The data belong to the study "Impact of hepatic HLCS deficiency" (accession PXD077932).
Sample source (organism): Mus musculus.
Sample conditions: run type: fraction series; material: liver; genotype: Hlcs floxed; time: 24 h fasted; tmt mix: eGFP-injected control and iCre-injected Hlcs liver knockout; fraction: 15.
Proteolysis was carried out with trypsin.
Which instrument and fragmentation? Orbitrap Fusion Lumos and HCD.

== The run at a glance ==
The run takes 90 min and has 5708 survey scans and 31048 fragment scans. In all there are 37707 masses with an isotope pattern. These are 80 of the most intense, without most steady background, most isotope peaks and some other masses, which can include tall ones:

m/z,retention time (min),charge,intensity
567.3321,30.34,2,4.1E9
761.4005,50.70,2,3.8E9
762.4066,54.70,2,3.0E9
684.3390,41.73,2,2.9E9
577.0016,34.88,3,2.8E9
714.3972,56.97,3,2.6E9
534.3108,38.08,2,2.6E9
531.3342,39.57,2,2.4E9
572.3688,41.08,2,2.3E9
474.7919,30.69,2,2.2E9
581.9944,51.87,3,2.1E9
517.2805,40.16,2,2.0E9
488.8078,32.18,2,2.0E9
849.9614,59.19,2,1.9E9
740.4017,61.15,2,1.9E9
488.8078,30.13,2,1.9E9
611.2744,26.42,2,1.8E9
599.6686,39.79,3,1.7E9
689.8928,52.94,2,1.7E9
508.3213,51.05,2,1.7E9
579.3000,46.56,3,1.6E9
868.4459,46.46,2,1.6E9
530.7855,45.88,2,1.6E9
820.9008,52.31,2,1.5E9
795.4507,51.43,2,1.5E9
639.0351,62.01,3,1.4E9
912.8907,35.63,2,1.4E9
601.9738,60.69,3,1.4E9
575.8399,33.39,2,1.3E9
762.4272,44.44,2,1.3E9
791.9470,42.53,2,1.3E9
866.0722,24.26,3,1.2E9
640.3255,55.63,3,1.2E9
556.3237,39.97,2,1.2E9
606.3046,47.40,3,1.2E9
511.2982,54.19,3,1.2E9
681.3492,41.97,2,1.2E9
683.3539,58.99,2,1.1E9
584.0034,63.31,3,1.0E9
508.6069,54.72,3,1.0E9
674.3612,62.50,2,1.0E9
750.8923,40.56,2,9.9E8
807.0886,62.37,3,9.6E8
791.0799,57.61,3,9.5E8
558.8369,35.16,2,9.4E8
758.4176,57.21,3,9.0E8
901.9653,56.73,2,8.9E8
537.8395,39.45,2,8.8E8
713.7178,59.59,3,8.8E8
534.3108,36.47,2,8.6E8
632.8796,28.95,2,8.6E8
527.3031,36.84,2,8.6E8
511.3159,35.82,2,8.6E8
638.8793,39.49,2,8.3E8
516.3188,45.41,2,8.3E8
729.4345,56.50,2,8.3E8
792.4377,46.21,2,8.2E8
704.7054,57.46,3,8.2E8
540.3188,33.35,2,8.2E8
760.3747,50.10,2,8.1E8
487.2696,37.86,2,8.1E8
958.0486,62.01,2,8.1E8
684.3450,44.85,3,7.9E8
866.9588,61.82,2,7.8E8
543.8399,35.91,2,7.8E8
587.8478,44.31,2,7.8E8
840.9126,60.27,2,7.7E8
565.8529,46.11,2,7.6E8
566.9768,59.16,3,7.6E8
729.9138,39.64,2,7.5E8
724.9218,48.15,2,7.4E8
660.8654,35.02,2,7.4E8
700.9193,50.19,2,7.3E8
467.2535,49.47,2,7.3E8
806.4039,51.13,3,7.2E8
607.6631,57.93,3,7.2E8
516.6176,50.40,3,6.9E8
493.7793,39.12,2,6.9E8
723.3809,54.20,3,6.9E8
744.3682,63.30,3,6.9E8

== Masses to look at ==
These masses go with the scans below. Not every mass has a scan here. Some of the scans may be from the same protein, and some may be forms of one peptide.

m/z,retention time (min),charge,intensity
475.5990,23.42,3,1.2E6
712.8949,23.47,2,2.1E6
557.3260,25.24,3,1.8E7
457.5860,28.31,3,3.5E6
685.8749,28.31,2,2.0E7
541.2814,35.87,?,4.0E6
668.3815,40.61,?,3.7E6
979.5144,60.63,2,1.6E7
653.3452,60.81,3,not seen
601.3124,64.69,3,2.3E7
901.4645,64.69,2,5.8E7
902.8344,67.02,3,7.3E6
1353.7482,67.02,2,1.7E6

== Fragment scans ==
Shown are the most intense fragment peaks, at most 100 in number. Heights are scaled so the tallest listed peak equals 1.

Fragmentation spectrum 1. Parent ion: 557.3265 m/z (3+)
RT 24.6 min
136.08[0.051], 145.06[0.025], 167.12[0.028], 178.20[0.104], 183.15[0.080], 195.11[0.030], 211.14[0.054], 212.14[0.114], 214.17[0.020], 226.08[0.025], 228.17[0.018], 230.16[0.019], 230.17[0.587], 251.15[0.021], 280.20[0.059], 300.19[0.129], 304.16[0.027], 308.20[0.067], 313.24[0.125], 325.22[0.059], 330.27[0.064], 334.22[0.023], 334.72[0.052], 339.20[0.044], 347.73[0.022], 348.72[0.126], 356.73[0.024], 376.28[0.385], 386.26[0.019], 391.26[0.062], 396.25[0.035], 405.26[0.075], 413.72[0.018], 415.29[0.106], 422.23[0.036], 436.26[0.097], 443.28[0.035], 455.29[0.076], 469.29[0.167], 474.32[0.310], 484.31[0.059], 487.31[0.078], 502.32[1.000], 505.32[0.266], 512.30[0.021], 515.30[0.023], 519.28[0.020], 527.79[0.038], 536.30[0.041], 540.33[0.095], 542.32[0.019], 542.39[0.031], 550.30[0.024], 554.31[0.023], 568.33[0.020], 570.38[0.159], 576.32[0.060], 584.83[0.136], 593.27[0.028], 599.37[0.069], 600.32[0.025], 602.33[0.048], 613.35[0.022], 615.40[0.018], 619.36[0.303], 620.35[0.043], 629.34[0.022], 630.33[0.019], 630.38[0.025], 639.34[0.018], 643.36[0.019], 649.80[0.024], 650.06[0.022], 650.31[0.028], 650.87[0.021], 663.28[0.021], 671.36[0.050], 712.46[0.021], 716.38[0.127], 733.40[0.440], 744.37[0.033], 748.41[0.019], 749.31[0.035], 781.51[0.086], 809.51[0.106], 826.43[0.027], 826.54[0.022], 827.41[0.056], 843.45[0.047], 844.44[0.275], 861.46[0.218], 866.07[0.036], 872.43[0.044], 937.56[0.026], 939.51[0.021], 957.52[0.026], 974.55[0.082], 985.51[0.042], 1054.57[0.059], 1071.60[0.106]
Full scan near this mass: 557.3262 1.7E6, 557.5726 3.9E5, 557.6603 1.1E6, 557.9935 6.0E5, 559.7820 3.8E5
Peptide matches:
1) SGK[TMT6plex]PPLQNNEK[TMT6plex] (confident, 99%)
From: ATP-binding cassette sub-family D member 3 (Abcd3, P55096)
Annotation: b2 (145.06); int(PP-CO) (167.12); int(PL-CO) (183.15); int(PP) (195.11); int(PL) (211.14); tag ion (230.17); b4 2+ (300.19); int(PPL) (308.20); int(PLQ) (339.20); b5 2+ (348.72); y1 (376.28); b6-H2O 2+ (396.25); b6 2+ (405.26); int(GK[TMT6plex]) (415.29); y5-H2O 2+ (422.23); int(PPLQ) (436.26); b7 2+ (469.29); a3 (474.32); b3-H2O (484.31); y2-H2O (487.31); b3 (502.32); y2 (505.32); y7-NH3 2+ (527.79); y7 2+ (536.30); int(PPLQN) (550.30); y8-NH3 2+ (576.32); y8 2+ (584.83); b4 (599.37); y3-NH3 (602.33); y3 (619.36); b10-NH3 2+ (639.34); y4-NH3 (716.38); y4 (733.40); a6 (781.51); b6 (809.51); y5-H2O (843.45); y5-NH3 (844.44); y5 (861.46); b7 (937.56); y6-NH3 (957.52); y6 (974.55); y7-NH3 (1054.57); y7 (1071.60)

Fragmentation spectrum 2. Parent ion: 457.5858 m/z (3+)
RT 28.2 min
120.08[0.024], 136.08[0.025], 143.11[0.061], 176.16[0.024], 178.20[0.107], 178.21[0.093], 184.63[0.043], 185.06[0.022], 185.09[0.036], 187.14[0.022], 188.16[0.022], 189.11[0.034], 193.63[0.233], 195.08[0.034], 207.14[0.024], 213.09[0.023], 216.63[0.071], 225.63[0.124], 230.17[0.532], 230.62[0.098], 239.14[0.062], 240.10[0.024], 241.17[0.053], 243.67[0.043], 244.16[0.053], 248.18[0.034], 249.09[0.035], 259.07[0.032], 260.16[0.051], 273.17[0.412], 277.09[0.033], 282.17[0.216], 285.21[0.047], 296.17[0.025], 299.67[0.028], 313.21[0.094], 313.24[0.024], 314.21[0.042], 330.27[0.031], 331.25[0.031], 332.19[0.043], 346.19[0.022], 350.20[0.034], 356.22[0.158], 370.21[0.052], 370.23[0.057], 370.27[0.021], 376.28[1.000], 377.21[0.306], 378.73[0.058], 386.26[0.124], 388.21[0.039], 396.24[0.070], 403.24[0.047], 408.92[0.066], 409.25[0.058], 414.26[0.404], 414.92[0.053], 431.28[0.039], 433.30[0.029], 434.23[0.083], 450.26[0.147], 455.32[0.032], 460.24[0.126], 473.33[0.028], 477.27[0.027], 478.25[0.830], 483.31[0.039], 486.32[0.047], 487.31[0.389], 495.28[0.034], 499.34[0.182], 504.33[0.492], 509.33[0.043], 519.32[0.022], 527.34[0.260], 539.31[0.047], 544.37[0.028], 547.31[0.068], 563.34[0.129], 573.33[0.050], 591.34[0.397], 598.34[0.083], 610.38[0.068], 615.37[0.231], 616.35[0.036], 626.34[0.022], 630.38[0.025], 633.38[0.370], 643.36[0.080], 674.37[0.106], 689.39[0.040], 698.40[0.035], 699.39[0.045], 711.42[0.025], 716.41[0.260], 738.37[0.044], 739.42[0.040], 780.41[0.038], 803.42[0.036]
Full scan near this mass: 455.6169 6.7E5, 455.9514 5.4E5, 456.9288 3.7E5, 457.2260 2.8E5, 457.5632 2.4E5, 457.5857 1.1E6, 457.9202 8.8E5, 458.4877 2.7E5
Peptide matches:
1) [TMT6plex]-M[Oxidation]TIM[Oxidation]EQK[TMT6plex] (confident, 99%)
From: ATP-binding cassette sub-family D member 3 (Abcd3, P55096)
Annotation: tag ion (230.17); y2-NH3 2+ (244.16); int(M[Oxidation]E-CO) (249.09); int(M[Oxidation]E-H2O) (259.07); int(M[Oxidation]E) (277.09); y6 3+ (332.19); y1 (376.28); b1 (377.21); b2-CH4SO (414.26); a2 (450.26); b2-H2O (460.24); b2 (478.25); y2-H2O (486.32); y2-NH3 (487.31); y2 (504.33); b3-CH4SO (527.34); a3 (563.34); b3-H2O (573.33); b3 (591.34); y3-H2O (615.37); y3-NH3 (616.35); y3 (633.38); b4-CH4SO (674.37); y4-CH4SO (716.41); b4 (738.37); y4 (780.41); b5-CH4SO (803.42)

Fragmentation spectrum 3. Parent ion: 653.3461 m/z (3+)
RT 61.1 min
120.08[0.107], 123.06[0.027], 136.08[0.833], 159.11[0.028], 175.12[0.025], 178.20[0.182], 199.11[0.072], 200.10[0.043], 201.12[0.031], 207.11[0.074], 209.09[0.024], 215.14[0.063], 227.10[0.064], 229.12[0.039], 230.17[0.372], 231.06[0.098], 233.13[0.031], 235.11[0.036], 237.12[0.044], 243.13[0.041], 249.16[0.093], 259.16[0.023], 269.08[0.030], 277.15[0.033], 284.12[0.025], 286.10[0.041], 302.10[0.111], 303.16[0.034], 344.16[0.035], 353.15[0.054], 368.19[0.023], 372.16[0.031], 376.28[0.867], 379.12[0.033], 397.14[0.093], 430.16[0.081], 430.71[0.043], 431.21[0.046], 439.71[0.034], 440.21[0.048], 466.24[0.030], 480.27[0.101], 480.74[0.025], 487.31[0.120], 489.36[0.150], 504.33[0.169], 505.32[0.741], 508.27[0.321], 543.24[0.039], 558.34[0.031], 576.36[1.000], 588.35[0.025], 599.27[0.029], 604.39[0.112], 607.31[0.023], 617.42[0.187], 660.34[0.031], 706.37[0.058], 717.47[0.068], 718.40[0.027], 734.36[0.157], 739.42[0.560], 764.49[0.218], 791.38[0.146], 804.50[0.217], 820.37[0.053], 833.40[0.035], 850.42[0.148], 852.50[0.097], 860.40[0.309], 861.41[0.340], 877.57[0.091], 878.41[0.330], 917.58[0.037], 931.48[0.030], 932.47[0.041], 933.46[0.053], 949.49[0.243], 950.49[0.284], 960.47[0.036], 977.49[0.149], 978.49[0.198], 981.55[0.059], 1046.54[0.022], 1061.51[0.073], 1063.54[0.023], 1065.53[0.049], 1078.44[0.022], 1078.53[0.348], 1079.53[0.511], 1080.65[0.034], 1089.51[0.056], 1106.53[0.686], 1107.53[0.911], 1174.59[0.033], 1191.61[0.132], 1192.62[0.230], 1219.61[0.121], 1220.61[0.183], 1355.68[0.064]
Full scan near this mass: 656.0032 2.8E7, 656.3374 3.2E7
Peptide matches:
1) RFGFPEGSVELYAEK[TMT6plex] (confident, 99%)
From: Small ribosomal subunit protein uS3 (Rps3, P62908)
Annotation: imm(F) (120.08); imm(Y) (136.08); int(PE-CO) (199.11); int(VE-CO) (201.12); int(YA-CO) (207.11); int(PE-H2O) (209.09); int(EL-CO) (215.14); int(PE) (227.10); int(VE) (229.12); tag ion (230.17); int(YA) (235.11); int(EL) (243.13); int(LY-CO) (249.16); int(LY) (277.15); int(PEG) (284.12); b5 2+ (303.16); y1 (376.28); b8-H2O 2+ (430.71); b8-H2O 2+ isotope (431.21); b8 2+ (439.71); a4 (480.27); y2-H2O (487.31); y2 (505.32); b4 (508.27); y3-H2O (558.34); y3 (576.36); int(PEGSVE) (599.27); a6 (706.37); b6 (734.36); y4 (739.42); b7 (791.38); a8 (850.42); y5 (852.50); b8-H2O (860.40); b8-H2O isotope (861.41); b8 (878.41); a9 (949.49); a9 isotope (950.49); b9 (977.49); y6 (981.55); a10 (1078.53); b10-NH3 (1089.51); b10 (1106.53); b10 isotope (1107.53); a11 (1191.61); b11 (1219.61)

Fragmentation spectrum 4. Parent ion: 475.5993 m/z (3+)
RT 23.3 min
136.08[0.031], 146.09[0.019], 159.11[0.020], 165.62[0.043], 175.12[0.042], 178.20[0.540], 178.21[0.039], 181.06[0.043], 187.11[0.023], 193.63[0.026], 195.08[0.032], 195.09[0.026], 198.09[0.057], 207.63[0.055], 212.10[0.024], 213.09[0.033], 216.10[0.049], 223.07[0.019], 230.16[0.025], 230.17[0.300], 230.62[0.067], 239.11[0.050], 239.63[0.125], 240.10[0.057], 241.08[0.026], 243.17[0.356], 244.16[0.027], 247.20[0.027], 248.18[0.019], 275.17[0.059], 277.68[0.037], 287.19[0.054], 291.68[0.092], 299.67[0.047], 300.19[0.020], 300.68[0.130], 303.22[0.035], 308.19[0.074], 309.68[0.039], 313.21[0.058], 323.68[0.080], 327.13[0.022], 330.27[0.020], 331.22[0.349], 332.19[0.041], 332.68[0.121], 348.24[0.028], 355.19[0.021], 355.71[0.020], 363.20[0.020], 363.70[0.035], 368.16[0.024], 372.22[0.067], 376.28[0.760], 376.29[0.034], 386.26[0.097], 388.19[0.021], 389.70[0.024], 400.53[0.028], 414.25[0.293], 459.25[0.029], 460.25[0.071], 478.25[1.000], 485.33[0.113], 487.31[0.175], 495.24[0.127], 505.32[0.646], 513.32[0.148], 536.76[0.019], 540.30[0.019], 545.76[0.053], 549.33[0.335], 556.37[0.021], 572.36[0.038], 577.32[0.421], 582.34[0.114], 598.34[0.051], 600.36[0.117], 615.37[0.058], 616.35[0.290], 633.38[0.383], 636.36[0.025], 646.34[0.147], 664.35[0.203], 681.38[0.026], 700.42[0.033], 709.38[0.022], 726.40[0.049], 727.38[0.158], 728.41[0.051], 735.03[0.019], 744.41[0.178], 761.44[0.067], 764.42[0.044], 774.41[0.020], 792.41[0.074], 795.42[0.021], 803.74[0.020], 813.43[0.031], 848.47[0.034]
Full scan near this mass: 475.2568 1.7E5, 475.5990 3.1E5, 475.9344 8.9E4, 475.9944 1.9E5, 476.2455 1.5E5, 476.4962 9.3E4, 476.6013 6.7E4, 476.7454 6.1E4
Peptide matches:
1) [TMT6plex]-TM[Oxidation]VSQQEK[TMT6plex] (confident, 99%)
From: ATP-binding cassette sub-family D member 3 (Abcd3, P55096)
Annotation: int(VS-CO) (159.11); int(VS) (187.11); int(SQ-H2O) (198.09); int(SQ) (216.10); tag ion (230.17); y2-H2O 2+ (244.16); a1 (303.22); y3-H2O 2+ (308.19); b1 (331.22); y4-H2O 2+ (372.22); y1 (376.28); b2-CH4SO (414.25); b2 (478.25); y2-H2O (487.31); y2 (505.32); b3-CH4SO (513.32); a3 (549.33); b3 (577.32); b4-CH4SO (600.36); y3-H2O (615.37); y3-NH3 (616.35); y3 (633.38); a4 (636.36); b4-H2O (646.34); b4 (664.35); b5-CH4SO (728.41); y4-NH3 (744.41); y4 (761.44); a5 (764.42); b5-H2O (774.41); b5 (792.41); y5 (848.47)

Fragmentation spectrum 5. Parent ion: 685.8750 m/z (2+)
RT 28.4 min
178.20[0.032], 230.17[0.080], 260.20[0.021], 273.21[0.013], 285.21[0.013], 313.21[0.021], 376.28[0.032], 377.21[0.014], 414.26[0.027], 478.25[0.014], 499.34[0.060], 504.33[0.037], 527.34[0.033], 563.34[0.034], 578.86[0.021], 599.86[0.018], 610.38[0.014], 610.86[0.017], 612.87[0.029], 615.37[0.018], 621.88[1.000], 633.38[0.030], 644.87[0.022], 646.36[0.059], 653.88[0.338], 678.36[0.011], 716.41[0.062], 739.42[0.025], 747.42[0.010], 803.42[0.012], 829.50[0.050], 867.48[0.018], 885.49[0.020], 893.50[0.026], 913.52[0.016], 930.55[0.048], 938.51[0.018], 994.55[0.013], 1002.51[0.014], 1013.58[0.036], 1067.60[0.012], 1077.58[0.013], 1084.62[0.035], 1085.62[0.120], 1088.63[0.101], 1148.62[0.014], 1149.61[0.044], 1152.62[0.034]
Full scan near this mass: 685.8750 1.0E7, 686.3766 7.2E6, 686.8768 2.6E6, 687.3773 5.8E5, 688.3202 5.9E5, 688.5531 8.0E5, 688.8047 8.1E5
The same neutral mass as scan 2, in a different charge state and at about the same time. Shared peaks include that scan's b1, b2, y1, y2 and y3.
Peptide matches:
1) [TMT6plex]-M[Oxidation]TIM[Oxidation]EQK[TMT6plex] (probable, 90%)
From: ATP-binding cassette sub-family D member 3 (Abcd3, P55096)
Annotation: tag ion (230.17); y1 (376.28); b1 (377.21); b2-CH4SO (414.26); b2 (478.25); y2 (504.33); b3-CH4SO (527.34); a3 (563.34); y3-H2O (615.37); y3 (633.38); precursor-CH4SO 2+ (653.88); y4-CH4SO (716.41); b5-CH4SO (803.42); y5-CH4SO (829.50); y5 (893.50); y6-CH4SO (930.55); y6 (994.55)

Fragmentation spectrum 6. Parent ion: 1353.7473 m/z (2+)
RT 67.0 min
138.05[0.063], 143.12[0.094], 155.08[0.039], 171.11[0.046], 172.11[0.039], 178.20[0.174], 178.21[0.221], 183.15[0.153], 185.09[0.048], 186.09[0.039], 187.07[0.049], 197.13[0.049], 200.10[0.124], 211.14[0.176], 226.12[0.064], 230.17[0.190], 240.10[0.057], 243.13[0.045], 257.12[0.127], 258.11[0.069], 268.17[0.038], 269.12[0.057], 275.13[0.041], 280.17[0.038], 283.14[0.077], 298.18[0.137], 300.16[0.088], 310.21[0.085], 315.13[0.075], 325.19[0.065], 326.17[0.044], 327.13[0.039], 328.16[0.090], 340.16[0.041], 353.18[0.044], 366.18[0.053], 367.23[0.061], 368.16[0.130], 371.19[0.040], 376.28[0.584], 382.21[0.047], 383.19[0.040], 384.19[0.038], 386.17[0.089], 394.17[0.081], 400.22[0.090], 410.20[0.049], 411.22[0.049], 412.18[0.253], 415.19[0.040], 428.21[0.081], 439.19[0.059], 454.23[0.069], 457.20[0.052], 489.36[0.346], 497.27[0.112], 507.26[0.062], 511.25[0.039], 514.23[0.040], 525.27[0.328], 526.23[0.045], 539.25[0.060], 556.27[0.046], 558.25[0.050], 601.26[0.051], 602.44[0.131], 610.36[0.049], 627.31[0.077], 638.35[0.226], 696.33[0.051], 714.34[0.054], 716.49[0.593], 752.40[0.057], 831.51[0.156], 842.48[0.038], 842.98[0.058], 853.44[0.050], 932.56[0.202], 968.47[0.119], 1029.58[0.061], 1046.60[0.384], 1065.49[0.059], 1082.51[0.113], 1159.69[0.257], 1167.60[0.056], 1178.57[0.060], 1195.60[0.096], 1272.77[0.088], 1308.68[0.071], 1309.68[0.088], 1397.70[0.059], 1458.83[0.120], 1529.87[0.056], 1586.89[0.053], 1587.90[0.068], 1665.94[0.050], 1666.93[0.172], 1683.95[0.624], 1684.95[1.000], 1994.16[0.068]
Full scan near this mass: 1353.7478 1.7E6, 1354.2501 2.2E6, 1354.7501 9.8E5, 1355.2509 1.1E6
Peptide matches:
1) GIEGAQASPLVPGAGEIINTDNIIK[TMT6plex] (confident, 98%)
From: ATP-binding cassette sub-family D member 3 (Abcd3, P55096)
Annotation: a2 (143.12); int(PG) (155.08); b2 (171.11); int(AQ-CO) (172.11); int(PL-CO) (183.15); int(SP) (185.09); int(GAG) (186.09); int(EG) (187.07); int(VP) (197.13); int(AQ) (200.10); int(PL) (211.14); int(PGA) (226.12); tag ion (230.17); int(EGA-H2O) (240.10); int(IE) (243.13); int(GAQ) (257.12); int(EGA) (258.11); int(SPL-H2O) (280.17); int(PGAG) (283.14); int(SPL) (298.18); b3 (300.16); int(PLV) (310.21); int(GAGE) (315.13); int(VPGA) (325.19); int(GAQA) (328.16); int(LVPG) (367.23); int(IEGA) (371.19); y1 (376.28); int(QASP) (384.19); int(EGAQ) (386.17); a5 (400.22); b5-H2O (410.20); int(PGAGE) (412.18); b5 (428.21); y2 (489.36); int(PGAGEI) (525.27); b6-NH3 (539.25); b6 (556.27); y3 (602.44); b7 (627.31); b8-H2O (696.33); b8 (714.34); y4 (716.49); y5 (831.51); y14 2+ (842.48); y14 2+ isotope (842.98); y6 (932.56); y7-NH3 (1029.58); y7 (1046.60); y8 (1159.69); y9 (1272.77); y11 (1458.83); y12 (1529.87); y13 (1586.89); y13 isotope (1587.90); y14-H2O (1665.94); y14-NH3 (1666.93); y14 (1683.95); y14 isotope (1684.95)

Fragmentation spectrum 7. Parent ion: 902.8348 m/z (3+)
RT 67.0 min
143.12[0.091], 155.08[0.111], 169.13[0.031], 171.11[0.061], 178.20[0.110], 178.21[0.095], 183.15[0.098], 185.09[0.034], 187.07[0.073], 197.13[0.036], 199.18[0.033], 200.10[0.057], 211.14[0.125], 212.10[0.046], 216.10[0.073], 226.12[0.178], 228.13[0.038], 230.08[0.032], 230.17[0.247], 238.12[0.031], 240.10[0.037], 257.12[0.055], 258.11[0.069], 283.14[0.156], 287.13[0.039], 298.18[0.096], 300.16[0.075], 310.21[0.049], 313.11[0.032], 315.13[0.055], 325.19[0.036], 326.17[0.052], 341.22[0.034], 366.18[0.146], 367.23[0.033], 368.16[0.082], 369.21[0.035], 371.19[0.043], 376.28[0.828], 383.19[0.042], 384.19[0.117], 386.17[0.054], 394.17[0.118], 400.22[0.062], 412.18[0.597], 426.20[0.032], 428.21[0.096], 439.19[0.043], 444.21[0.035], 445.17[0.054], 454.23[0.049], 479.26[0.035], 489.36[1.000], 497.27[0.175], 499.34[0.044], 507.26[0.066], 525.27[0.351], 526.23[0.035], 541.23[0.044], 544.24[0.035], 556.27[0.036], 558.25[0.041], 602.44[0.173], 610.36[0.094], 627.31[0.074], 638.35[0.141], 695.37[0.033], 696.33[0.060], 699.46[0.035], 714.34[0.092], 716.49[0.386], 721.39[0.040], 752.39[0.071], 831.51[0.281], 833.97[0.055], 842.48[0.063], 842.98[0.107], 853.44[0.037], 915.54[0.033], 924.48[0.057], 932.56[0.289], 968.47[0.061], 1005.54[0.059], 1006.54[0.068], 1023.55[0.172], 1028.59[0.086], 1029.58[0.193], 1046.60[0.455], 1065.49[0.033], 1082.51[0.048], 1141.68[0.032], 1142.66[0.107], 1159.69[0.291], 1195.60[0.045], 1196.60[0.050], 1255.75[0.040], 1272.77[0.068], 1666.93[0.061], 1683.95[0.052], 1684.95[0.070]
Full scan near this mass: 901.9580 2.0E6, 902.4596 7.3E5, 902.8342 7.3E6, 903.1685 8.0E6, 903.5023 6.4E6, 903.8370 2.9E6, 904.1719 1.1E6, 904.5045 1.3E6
The same neutral mass as scan 6, in a different charge state and at about the same time. The peaks in common include scan 6's y4, y5, y6, y7, y8, y9, y14 and y14 2+.
Peptide matches:
1) GIEGAQASPLVPGAGEIINTDNIIK[TMT6plex] (confident, 99%)
From: ATP-binding cassette sub-family D member 3 (Abcd3, P55096)
Annotation: a2 (143.12); int(PG) (155.08); int(VP-CO) (169.13); b2 (171.11); int(PL-CO) (183.15); int(SP) (185.09); int(EG) (187.07); int(VP) (197.13); int(AQ) (200.10); int(PL) (211.14); int(NT) (216.10); int(PGA) (226.12); int(IN) (228.13); int(DN) (230.08); tag ion (230.17); int(EGA-H2O) (240.10); int(GAQ) (257.12); int(EGA) (258.11); int(PGAG) (283.14); int(QAS) (287.13); int(SPL) (298.18); b3 (300.16); int(PLV) (310.21); int(GAGE) (315.13); int(VPGA) (325.19); int(IIN) (341.22); int(LVPG) (367.23); int(ASPL) (369.21); int(IEGA) (371.19); y1 (376.28); int(QASP) (384.19); int(EGAQ) (386.17); a5 (400.22); int(PGAGE) (412.18); b5 (428.21); int(INTD) (444.21); int(NTDN) (445.17); y2 (489.36); int(PGAGEI) (525.27); b6 (556.27); y3 (602.44); b7 (627.31); b8-H2O (696.33); y4-NH3 (699.46); b8 (714.34); y4 (716.49); y5 (831.51); y14-NH3 2+ (833.97); y14 2+ (842.48); y14 2+ isotope (842.98); y6-NH3 (915.54); b10 (924.48); y6 (932.56); b11-H2O (1005.54); b11-H2O isotope (1006.54); b11 (1023.55); y7-H2O (1028.59); y7-NH3 (1029.58); y7 (1046.60); y8-H2O (1141.68); y8-NH3 (1142.66); y8 (1159.69); y9-NH3 (1255.75); y9 (1272.77); y14-NH3 (1666.93); y14 (1683.95); y14 isotope (1684.95)

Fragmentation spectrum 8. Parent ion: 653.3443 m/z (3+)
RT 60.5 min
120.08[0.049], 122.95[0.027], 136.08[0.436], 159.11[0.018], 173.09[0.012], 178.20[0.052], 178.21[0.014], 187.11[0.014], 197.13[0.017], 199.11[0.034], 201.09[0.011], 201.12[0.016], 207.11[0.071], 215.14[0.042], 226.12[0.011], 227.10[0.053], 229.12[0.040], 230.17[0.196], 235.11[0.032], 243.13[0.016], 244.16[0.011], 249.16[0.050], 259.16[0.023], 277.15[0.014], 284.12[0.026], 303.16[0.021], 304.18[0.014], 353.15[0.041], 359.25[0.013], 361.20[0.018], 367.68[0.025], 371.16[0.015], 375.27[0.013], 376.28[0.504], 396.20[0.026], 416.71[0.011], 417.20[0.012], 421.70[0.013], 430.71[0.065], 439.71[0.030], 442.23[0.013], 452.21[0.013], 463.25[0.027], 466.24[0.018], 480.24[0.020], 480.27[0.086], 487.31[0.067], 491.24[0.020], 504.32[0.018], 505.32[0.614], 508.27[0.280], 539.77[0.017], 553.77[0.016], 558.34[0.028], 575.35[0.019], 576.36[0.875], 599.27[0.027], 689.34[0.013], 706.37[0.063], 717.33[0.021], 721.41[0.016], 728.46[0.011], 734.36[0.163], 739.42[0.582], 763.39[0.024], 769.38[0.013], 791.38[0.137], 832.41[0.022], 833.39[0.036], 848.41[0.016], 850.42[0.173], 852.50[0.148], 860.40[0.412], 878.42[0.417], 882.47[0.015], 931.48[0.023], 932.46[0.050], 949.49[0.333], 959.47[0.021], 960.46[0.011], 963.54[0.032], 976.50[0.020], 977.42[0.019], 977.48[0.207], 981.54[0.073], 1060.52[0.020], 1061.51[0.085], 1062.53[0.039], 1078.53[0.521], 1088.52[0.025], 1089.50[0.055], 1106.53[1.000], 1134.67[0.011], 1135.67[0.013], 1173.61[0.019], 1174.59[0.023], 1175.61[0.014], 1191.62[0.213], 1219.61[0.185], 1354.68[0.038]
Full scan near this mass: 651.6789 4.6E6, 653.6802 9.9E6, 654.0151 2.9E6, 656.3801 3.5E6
Same precursor as scan 3. Shared peaks include scan 3's b10, b11, y1, y2, y3, y4, y5 and y6.
Peptide matches:
1) RFGFPEGSVELYAEK[TMT6plex] (confident, 99%)
From: Small ribosomal subunit protein uS3 (Rps3, P62908)
Annotation: imm(F) (120.08); imm(Y) (136.08); int(SV-CO) (159.11); int(AE-CO) (173.09); int(SV) (187.11); int(PE-CO) (199.11); int(AE) (201.09); int(VE-CO) (201.12); int(YA-CO) (207.11); int(EL-CO) (215.14); int(PE) (227.10); int(VE) (229.12); tag ion (230.17); int(YA) (235.11); int(EL) (243.13); y2-H2O 2+ (244.16); int(LY-CO) (249.16); int(LY) (277.15); int(PEG) (284.12); b5 2+ (303.16); b2 (304.18); y1-NH3 (359.25); b3 (361.20); b6 2+ (367.68); int(PEGS) (371.16); y1 (376.28); b7 2+ (396.20); b8-H2O 2+ (430.71); b8 2+ (439.71); b9-H2O 2+ (480.24); a4 (480.27); y2-H2O (487.31); b4-NH3 (491.24); y2 (505.32); b4 (508.27); b10 2+ (553.77); y3-H2O (558.34); y3 (576.36); int(PEGSVE) (599.27); a6 (706.37); b6-NH3 (717.33); y4-H2O (721.41); b6 (734.36); y4 (739.42); a7 (763.39); b7 (791.38); a8 (850.42); y5 (852.50); b8-H2O (860.40); b8 (878.42); a9 (949.49); b9-H2O (959.47); b9-NH3 (960.46); y6-H2O (963.54); b9 (977.48); y6 (981.54); a10 (1078.53); b10-H2O (1088.52); b10-NH3 (1089.50); b10 (1106.53); a11 (1191.62); b11 (1219.61)

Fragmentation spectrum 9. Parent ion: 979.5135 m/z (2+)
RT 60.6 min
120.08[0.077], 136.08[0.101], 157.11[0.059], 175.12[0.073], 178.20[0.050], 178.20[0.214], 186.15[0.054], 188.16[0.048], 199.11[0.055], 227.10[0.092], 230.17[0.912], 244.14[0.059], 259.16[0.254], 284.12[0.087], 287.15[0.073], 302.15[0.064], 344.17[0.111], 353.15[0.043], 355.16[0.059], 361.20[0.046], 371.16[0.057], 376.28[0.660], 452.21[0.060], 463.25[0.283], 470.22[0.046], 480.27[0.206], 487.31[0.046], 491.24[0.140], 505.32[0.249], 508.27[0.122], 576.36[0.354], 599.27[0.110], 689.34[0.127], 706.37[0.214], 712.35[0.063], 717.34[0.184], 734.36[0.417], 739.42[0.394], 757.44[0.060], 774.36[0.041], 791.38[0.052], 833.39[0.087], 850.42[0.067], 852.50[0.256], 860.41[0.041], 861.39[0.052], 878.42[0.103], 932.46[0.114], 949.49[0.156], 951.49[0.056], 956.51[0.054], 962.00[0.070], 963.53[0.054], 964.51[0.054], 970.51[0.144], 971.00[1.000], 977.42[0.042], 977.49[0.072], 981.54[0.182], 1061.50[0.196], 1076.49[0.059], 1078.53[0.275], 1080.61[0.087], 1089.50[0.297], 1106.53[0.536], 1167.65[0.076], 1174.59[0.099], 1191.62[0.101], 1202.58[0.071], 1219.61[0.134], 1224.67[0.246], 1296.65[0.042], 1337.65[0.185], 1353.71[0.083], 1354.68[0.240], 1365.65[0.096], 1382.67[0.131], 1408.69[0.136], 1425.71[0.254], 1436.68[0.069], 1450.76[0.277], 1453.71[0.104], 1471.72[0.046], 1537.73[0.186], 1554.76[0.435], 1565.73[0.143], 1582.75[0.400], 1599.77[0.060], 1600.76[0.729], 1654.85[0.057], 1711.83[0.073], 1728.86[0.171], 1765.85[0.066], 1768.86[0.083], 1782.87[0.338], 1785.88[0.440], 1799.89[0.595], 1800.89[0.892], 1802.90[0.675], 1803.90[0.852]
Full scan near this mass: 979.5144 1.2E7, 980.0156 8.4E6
Same neutral mass as scan 8, at another charge and at about the same time. Recurring here: scan 8's b10, b11, y1, y2, y3, y4, y5 and y6.
Peptide matches:
1) RFGFPEGSVELYAEK[TMT6plex] (confident, 99%)
From: Small ribosomal subunit protein uS3 (Rps3, P62908)
Annotation: imm(F) (120.08); imm(Y) (136.08); int(PE-CO) (199.11); int(PE) (227.10); tag ion (230.17); int(PEG) (284.12); b2-NH3 (287.15); int(GFP) (302.15); b3-NH3 (344.17); b3 (361.20); int(PEGS) (371.16); y1 (376.28); int(PEGSV) (470.22); a4 (480.27); y2-H2O (487.31); b4-NH3 (491.24); y2 (505.32); b4 (508.27); y3 (576.36); int(PEGSVE) (599.27); a6 (706.37); b6-NH3 (717.34); b6 (734.36); y4 (739.42); b7-NH3 (774.36); b7 (791.38); a8 (850.42); y5 (852.50); b8-H2O (860.41); b8-NH3 (861.39); b8 (878.42); a9 (949.49); y6-H2O (963.53); precursor-H2O 2+ (970.51); precursor-NH3 2+ (971.00); b9 (977.49); y6 (981.54); a10 (1078.53); y7 (1080.61); b10-NH3 (1089.50); b10 (1106.53); y8 (1167.65); a11 (1191.62); b11-NH3 (1202.58); b11 (1219.61); y9 (1224.67); y10 (1353.71); a12 (1354.68); b12-NH3 (1365.65); b12 (1382.67); a13 (1425.71); b13-NH3 (1436.68); y11 (1450.76); b13 (1453.71); a14 (1554.76); b14-NH3 (1565.73); b14 (1582.75); y13 (1654.85)

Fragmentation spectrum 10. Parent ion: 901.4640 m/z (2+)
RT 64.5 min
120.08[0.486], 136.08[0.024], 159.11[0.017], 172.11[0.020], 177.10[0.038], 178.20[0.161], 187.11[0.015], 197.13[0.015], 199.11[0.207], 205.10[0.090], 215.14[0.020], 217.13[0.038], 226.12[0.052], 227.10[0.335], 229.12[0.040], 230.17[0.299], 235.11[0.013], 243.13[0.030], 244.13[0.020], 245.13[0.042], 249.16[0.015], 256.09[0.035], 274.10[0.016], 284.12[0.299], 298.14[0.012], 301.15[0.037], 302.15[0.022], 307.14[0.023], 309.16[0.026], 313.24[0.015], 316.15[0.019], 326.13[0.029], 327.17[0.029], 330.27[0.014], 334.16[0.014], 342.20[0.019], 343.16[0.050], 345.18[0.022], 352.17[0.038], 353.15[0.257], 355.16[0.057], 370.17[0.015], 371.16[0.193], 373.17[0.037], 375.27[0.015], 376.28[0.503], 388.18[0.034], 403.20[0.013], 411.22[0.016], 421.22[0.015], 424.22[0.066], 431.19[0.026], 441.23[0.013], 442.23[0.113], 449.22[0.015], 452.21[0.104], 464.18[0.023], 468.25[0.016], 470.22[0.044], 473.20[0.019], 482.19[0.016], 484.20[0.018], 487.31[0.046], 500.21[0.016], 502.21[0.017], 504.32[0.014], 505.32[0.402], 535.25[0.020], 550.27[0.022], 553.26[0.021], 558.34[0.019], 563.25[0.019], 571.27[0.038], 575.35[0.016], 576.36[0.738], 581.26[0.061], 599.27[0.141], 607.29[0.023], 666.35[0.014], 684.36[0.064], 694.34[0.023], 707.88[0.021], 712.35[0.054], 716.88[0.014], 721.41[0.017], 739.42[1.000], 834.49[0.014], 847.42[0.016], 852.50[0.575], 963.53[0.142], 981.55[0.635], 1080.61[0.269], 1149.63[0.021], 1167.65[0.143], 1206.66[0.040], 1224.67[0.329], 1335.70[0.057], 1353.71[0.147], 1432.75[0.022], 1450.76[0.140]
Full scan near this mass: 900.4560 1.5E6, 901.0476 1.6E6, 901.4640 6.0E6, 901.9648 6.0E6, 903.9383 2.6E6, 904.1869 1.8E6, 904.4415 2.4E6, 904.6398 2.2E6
Against scan 8, the neutral mass is about 156.10 Da lighter. Recurring here: scan 8's y1, y2, y3, y4, y5 and y6. Moved by the same mass: that scan's b3 to 205.10 (b2 here), b4 to 352.17 (b3 here).
Peptide matches:
1) FGFPEGSVELYAEK[TMT6plex] (confident, 99%)
From: Small ribosomal subunit protein uS3 (Rps3, P62908)
Annotation: imm(F) (120.08); imm(Y) (136.08); int(SV-CO) (159.11); a2 (177.10); int(SV) (187.11); int(PE-CO) (199.11); b2 (205.10); int(EL-CO) (215.14); int(FP-CO) (217.13); int(GSV-H2O) (226.12); int(PE) (227.10); int(VE) (229.12); tag ion (230.17); int(YA) (235.11); int(EL) (243.13); int(GSV) (244.13); int(FP) (245.13); int(EGS-H2O) (256.09); int(EGS) (274.10); int(PEG) (284.12); int(SVE-H2O) (298.14); int(GFP) (302.15); int(SVE) (316.15); b3-H2O (334.16); int(VEL) (342.20); b3 (352.17); int(PEGS) (371.16); int(EGSV) (373.17); y1 (376.28); a4 (421.22); int(GFPE) (431.19); b4 (449.22); int(PEGSV) (470.22); y2-H2O (487.31); y2 (505.32); y3-H2O (558.34); y3 (576.36); int(PEGSVE) (599.27); y11-H2O 2+ (716.88); y4-H2O (721.41); y4 (739.42); y5-H2O (834.49); y5 (852.50); y6-H2O (963.53); y6 (981.55); y7 (1080.61); y8-H2O (1149.63); y8 (1167.65); y9-H2O (1206.66); y9 (1224.67); y10-H2O (1335.70); y10 (1353.71); y11-H2O (1432.75); y11 (1450.76)

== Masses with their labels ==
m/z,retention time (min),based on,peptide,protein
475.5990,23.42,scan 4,[TMT6plex]-TM[Oxidation]VSQQEK[TMT6plex],Abcd3
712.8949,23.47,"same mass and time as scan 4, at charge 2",[TMT6plex]-TM[Oxidation]VSQQEK[TMT6plex],Abcd3
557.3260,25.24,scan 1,SGK[TMT6plex]PPLQNNEK[TMT6plex],Abcd3
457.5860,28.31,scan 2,[TMT6plex]-M[Oxidation]TIM[Oxidation]EQK[TMT6plex],Abcd3
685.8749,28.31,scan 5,[TMT6plex]-M[Oxidation]TIM[Oxidation]EQK[TMT6plex],Abcd3
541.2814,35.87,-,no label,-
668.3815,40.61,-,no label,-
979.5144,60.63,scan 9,RFGFPEGSVELYAEK[TMT6plex],Rps3
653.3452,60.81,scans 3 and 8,RFGFPEGSVELYAEK[TMT6plex],Rps3
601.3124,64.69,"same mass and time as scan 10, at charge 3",FGFPEGSVELYAEK[TMT6plex],Rps3
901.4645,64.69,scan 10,FGFPEGSVELYAEK[TMT6plex],Rps3
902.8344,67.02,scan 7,GIEGAQASPLVPGAGEIINTDNIIK[TMT6plex],Abcd3
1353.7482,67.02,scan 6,GIEGAQASPLVPGAGEIINTDNIIK[TMT6plex],Abcd3

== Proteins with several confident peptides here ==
- Scans 1, 2, 4, 5, 6 and 7: 4 peptides of ATP-binding cassette sub-family D member 3 (Abcd3, P55096). These scans cover residues 40-50, 254-260 and 409-441 of its 659 residues.
- Scans 3, 8, 9 and 10: 2 peptides of Small ribosomal subunit protein uS3 (Rps3, P62908). These scans cover residues 76-90 of its 243 residues.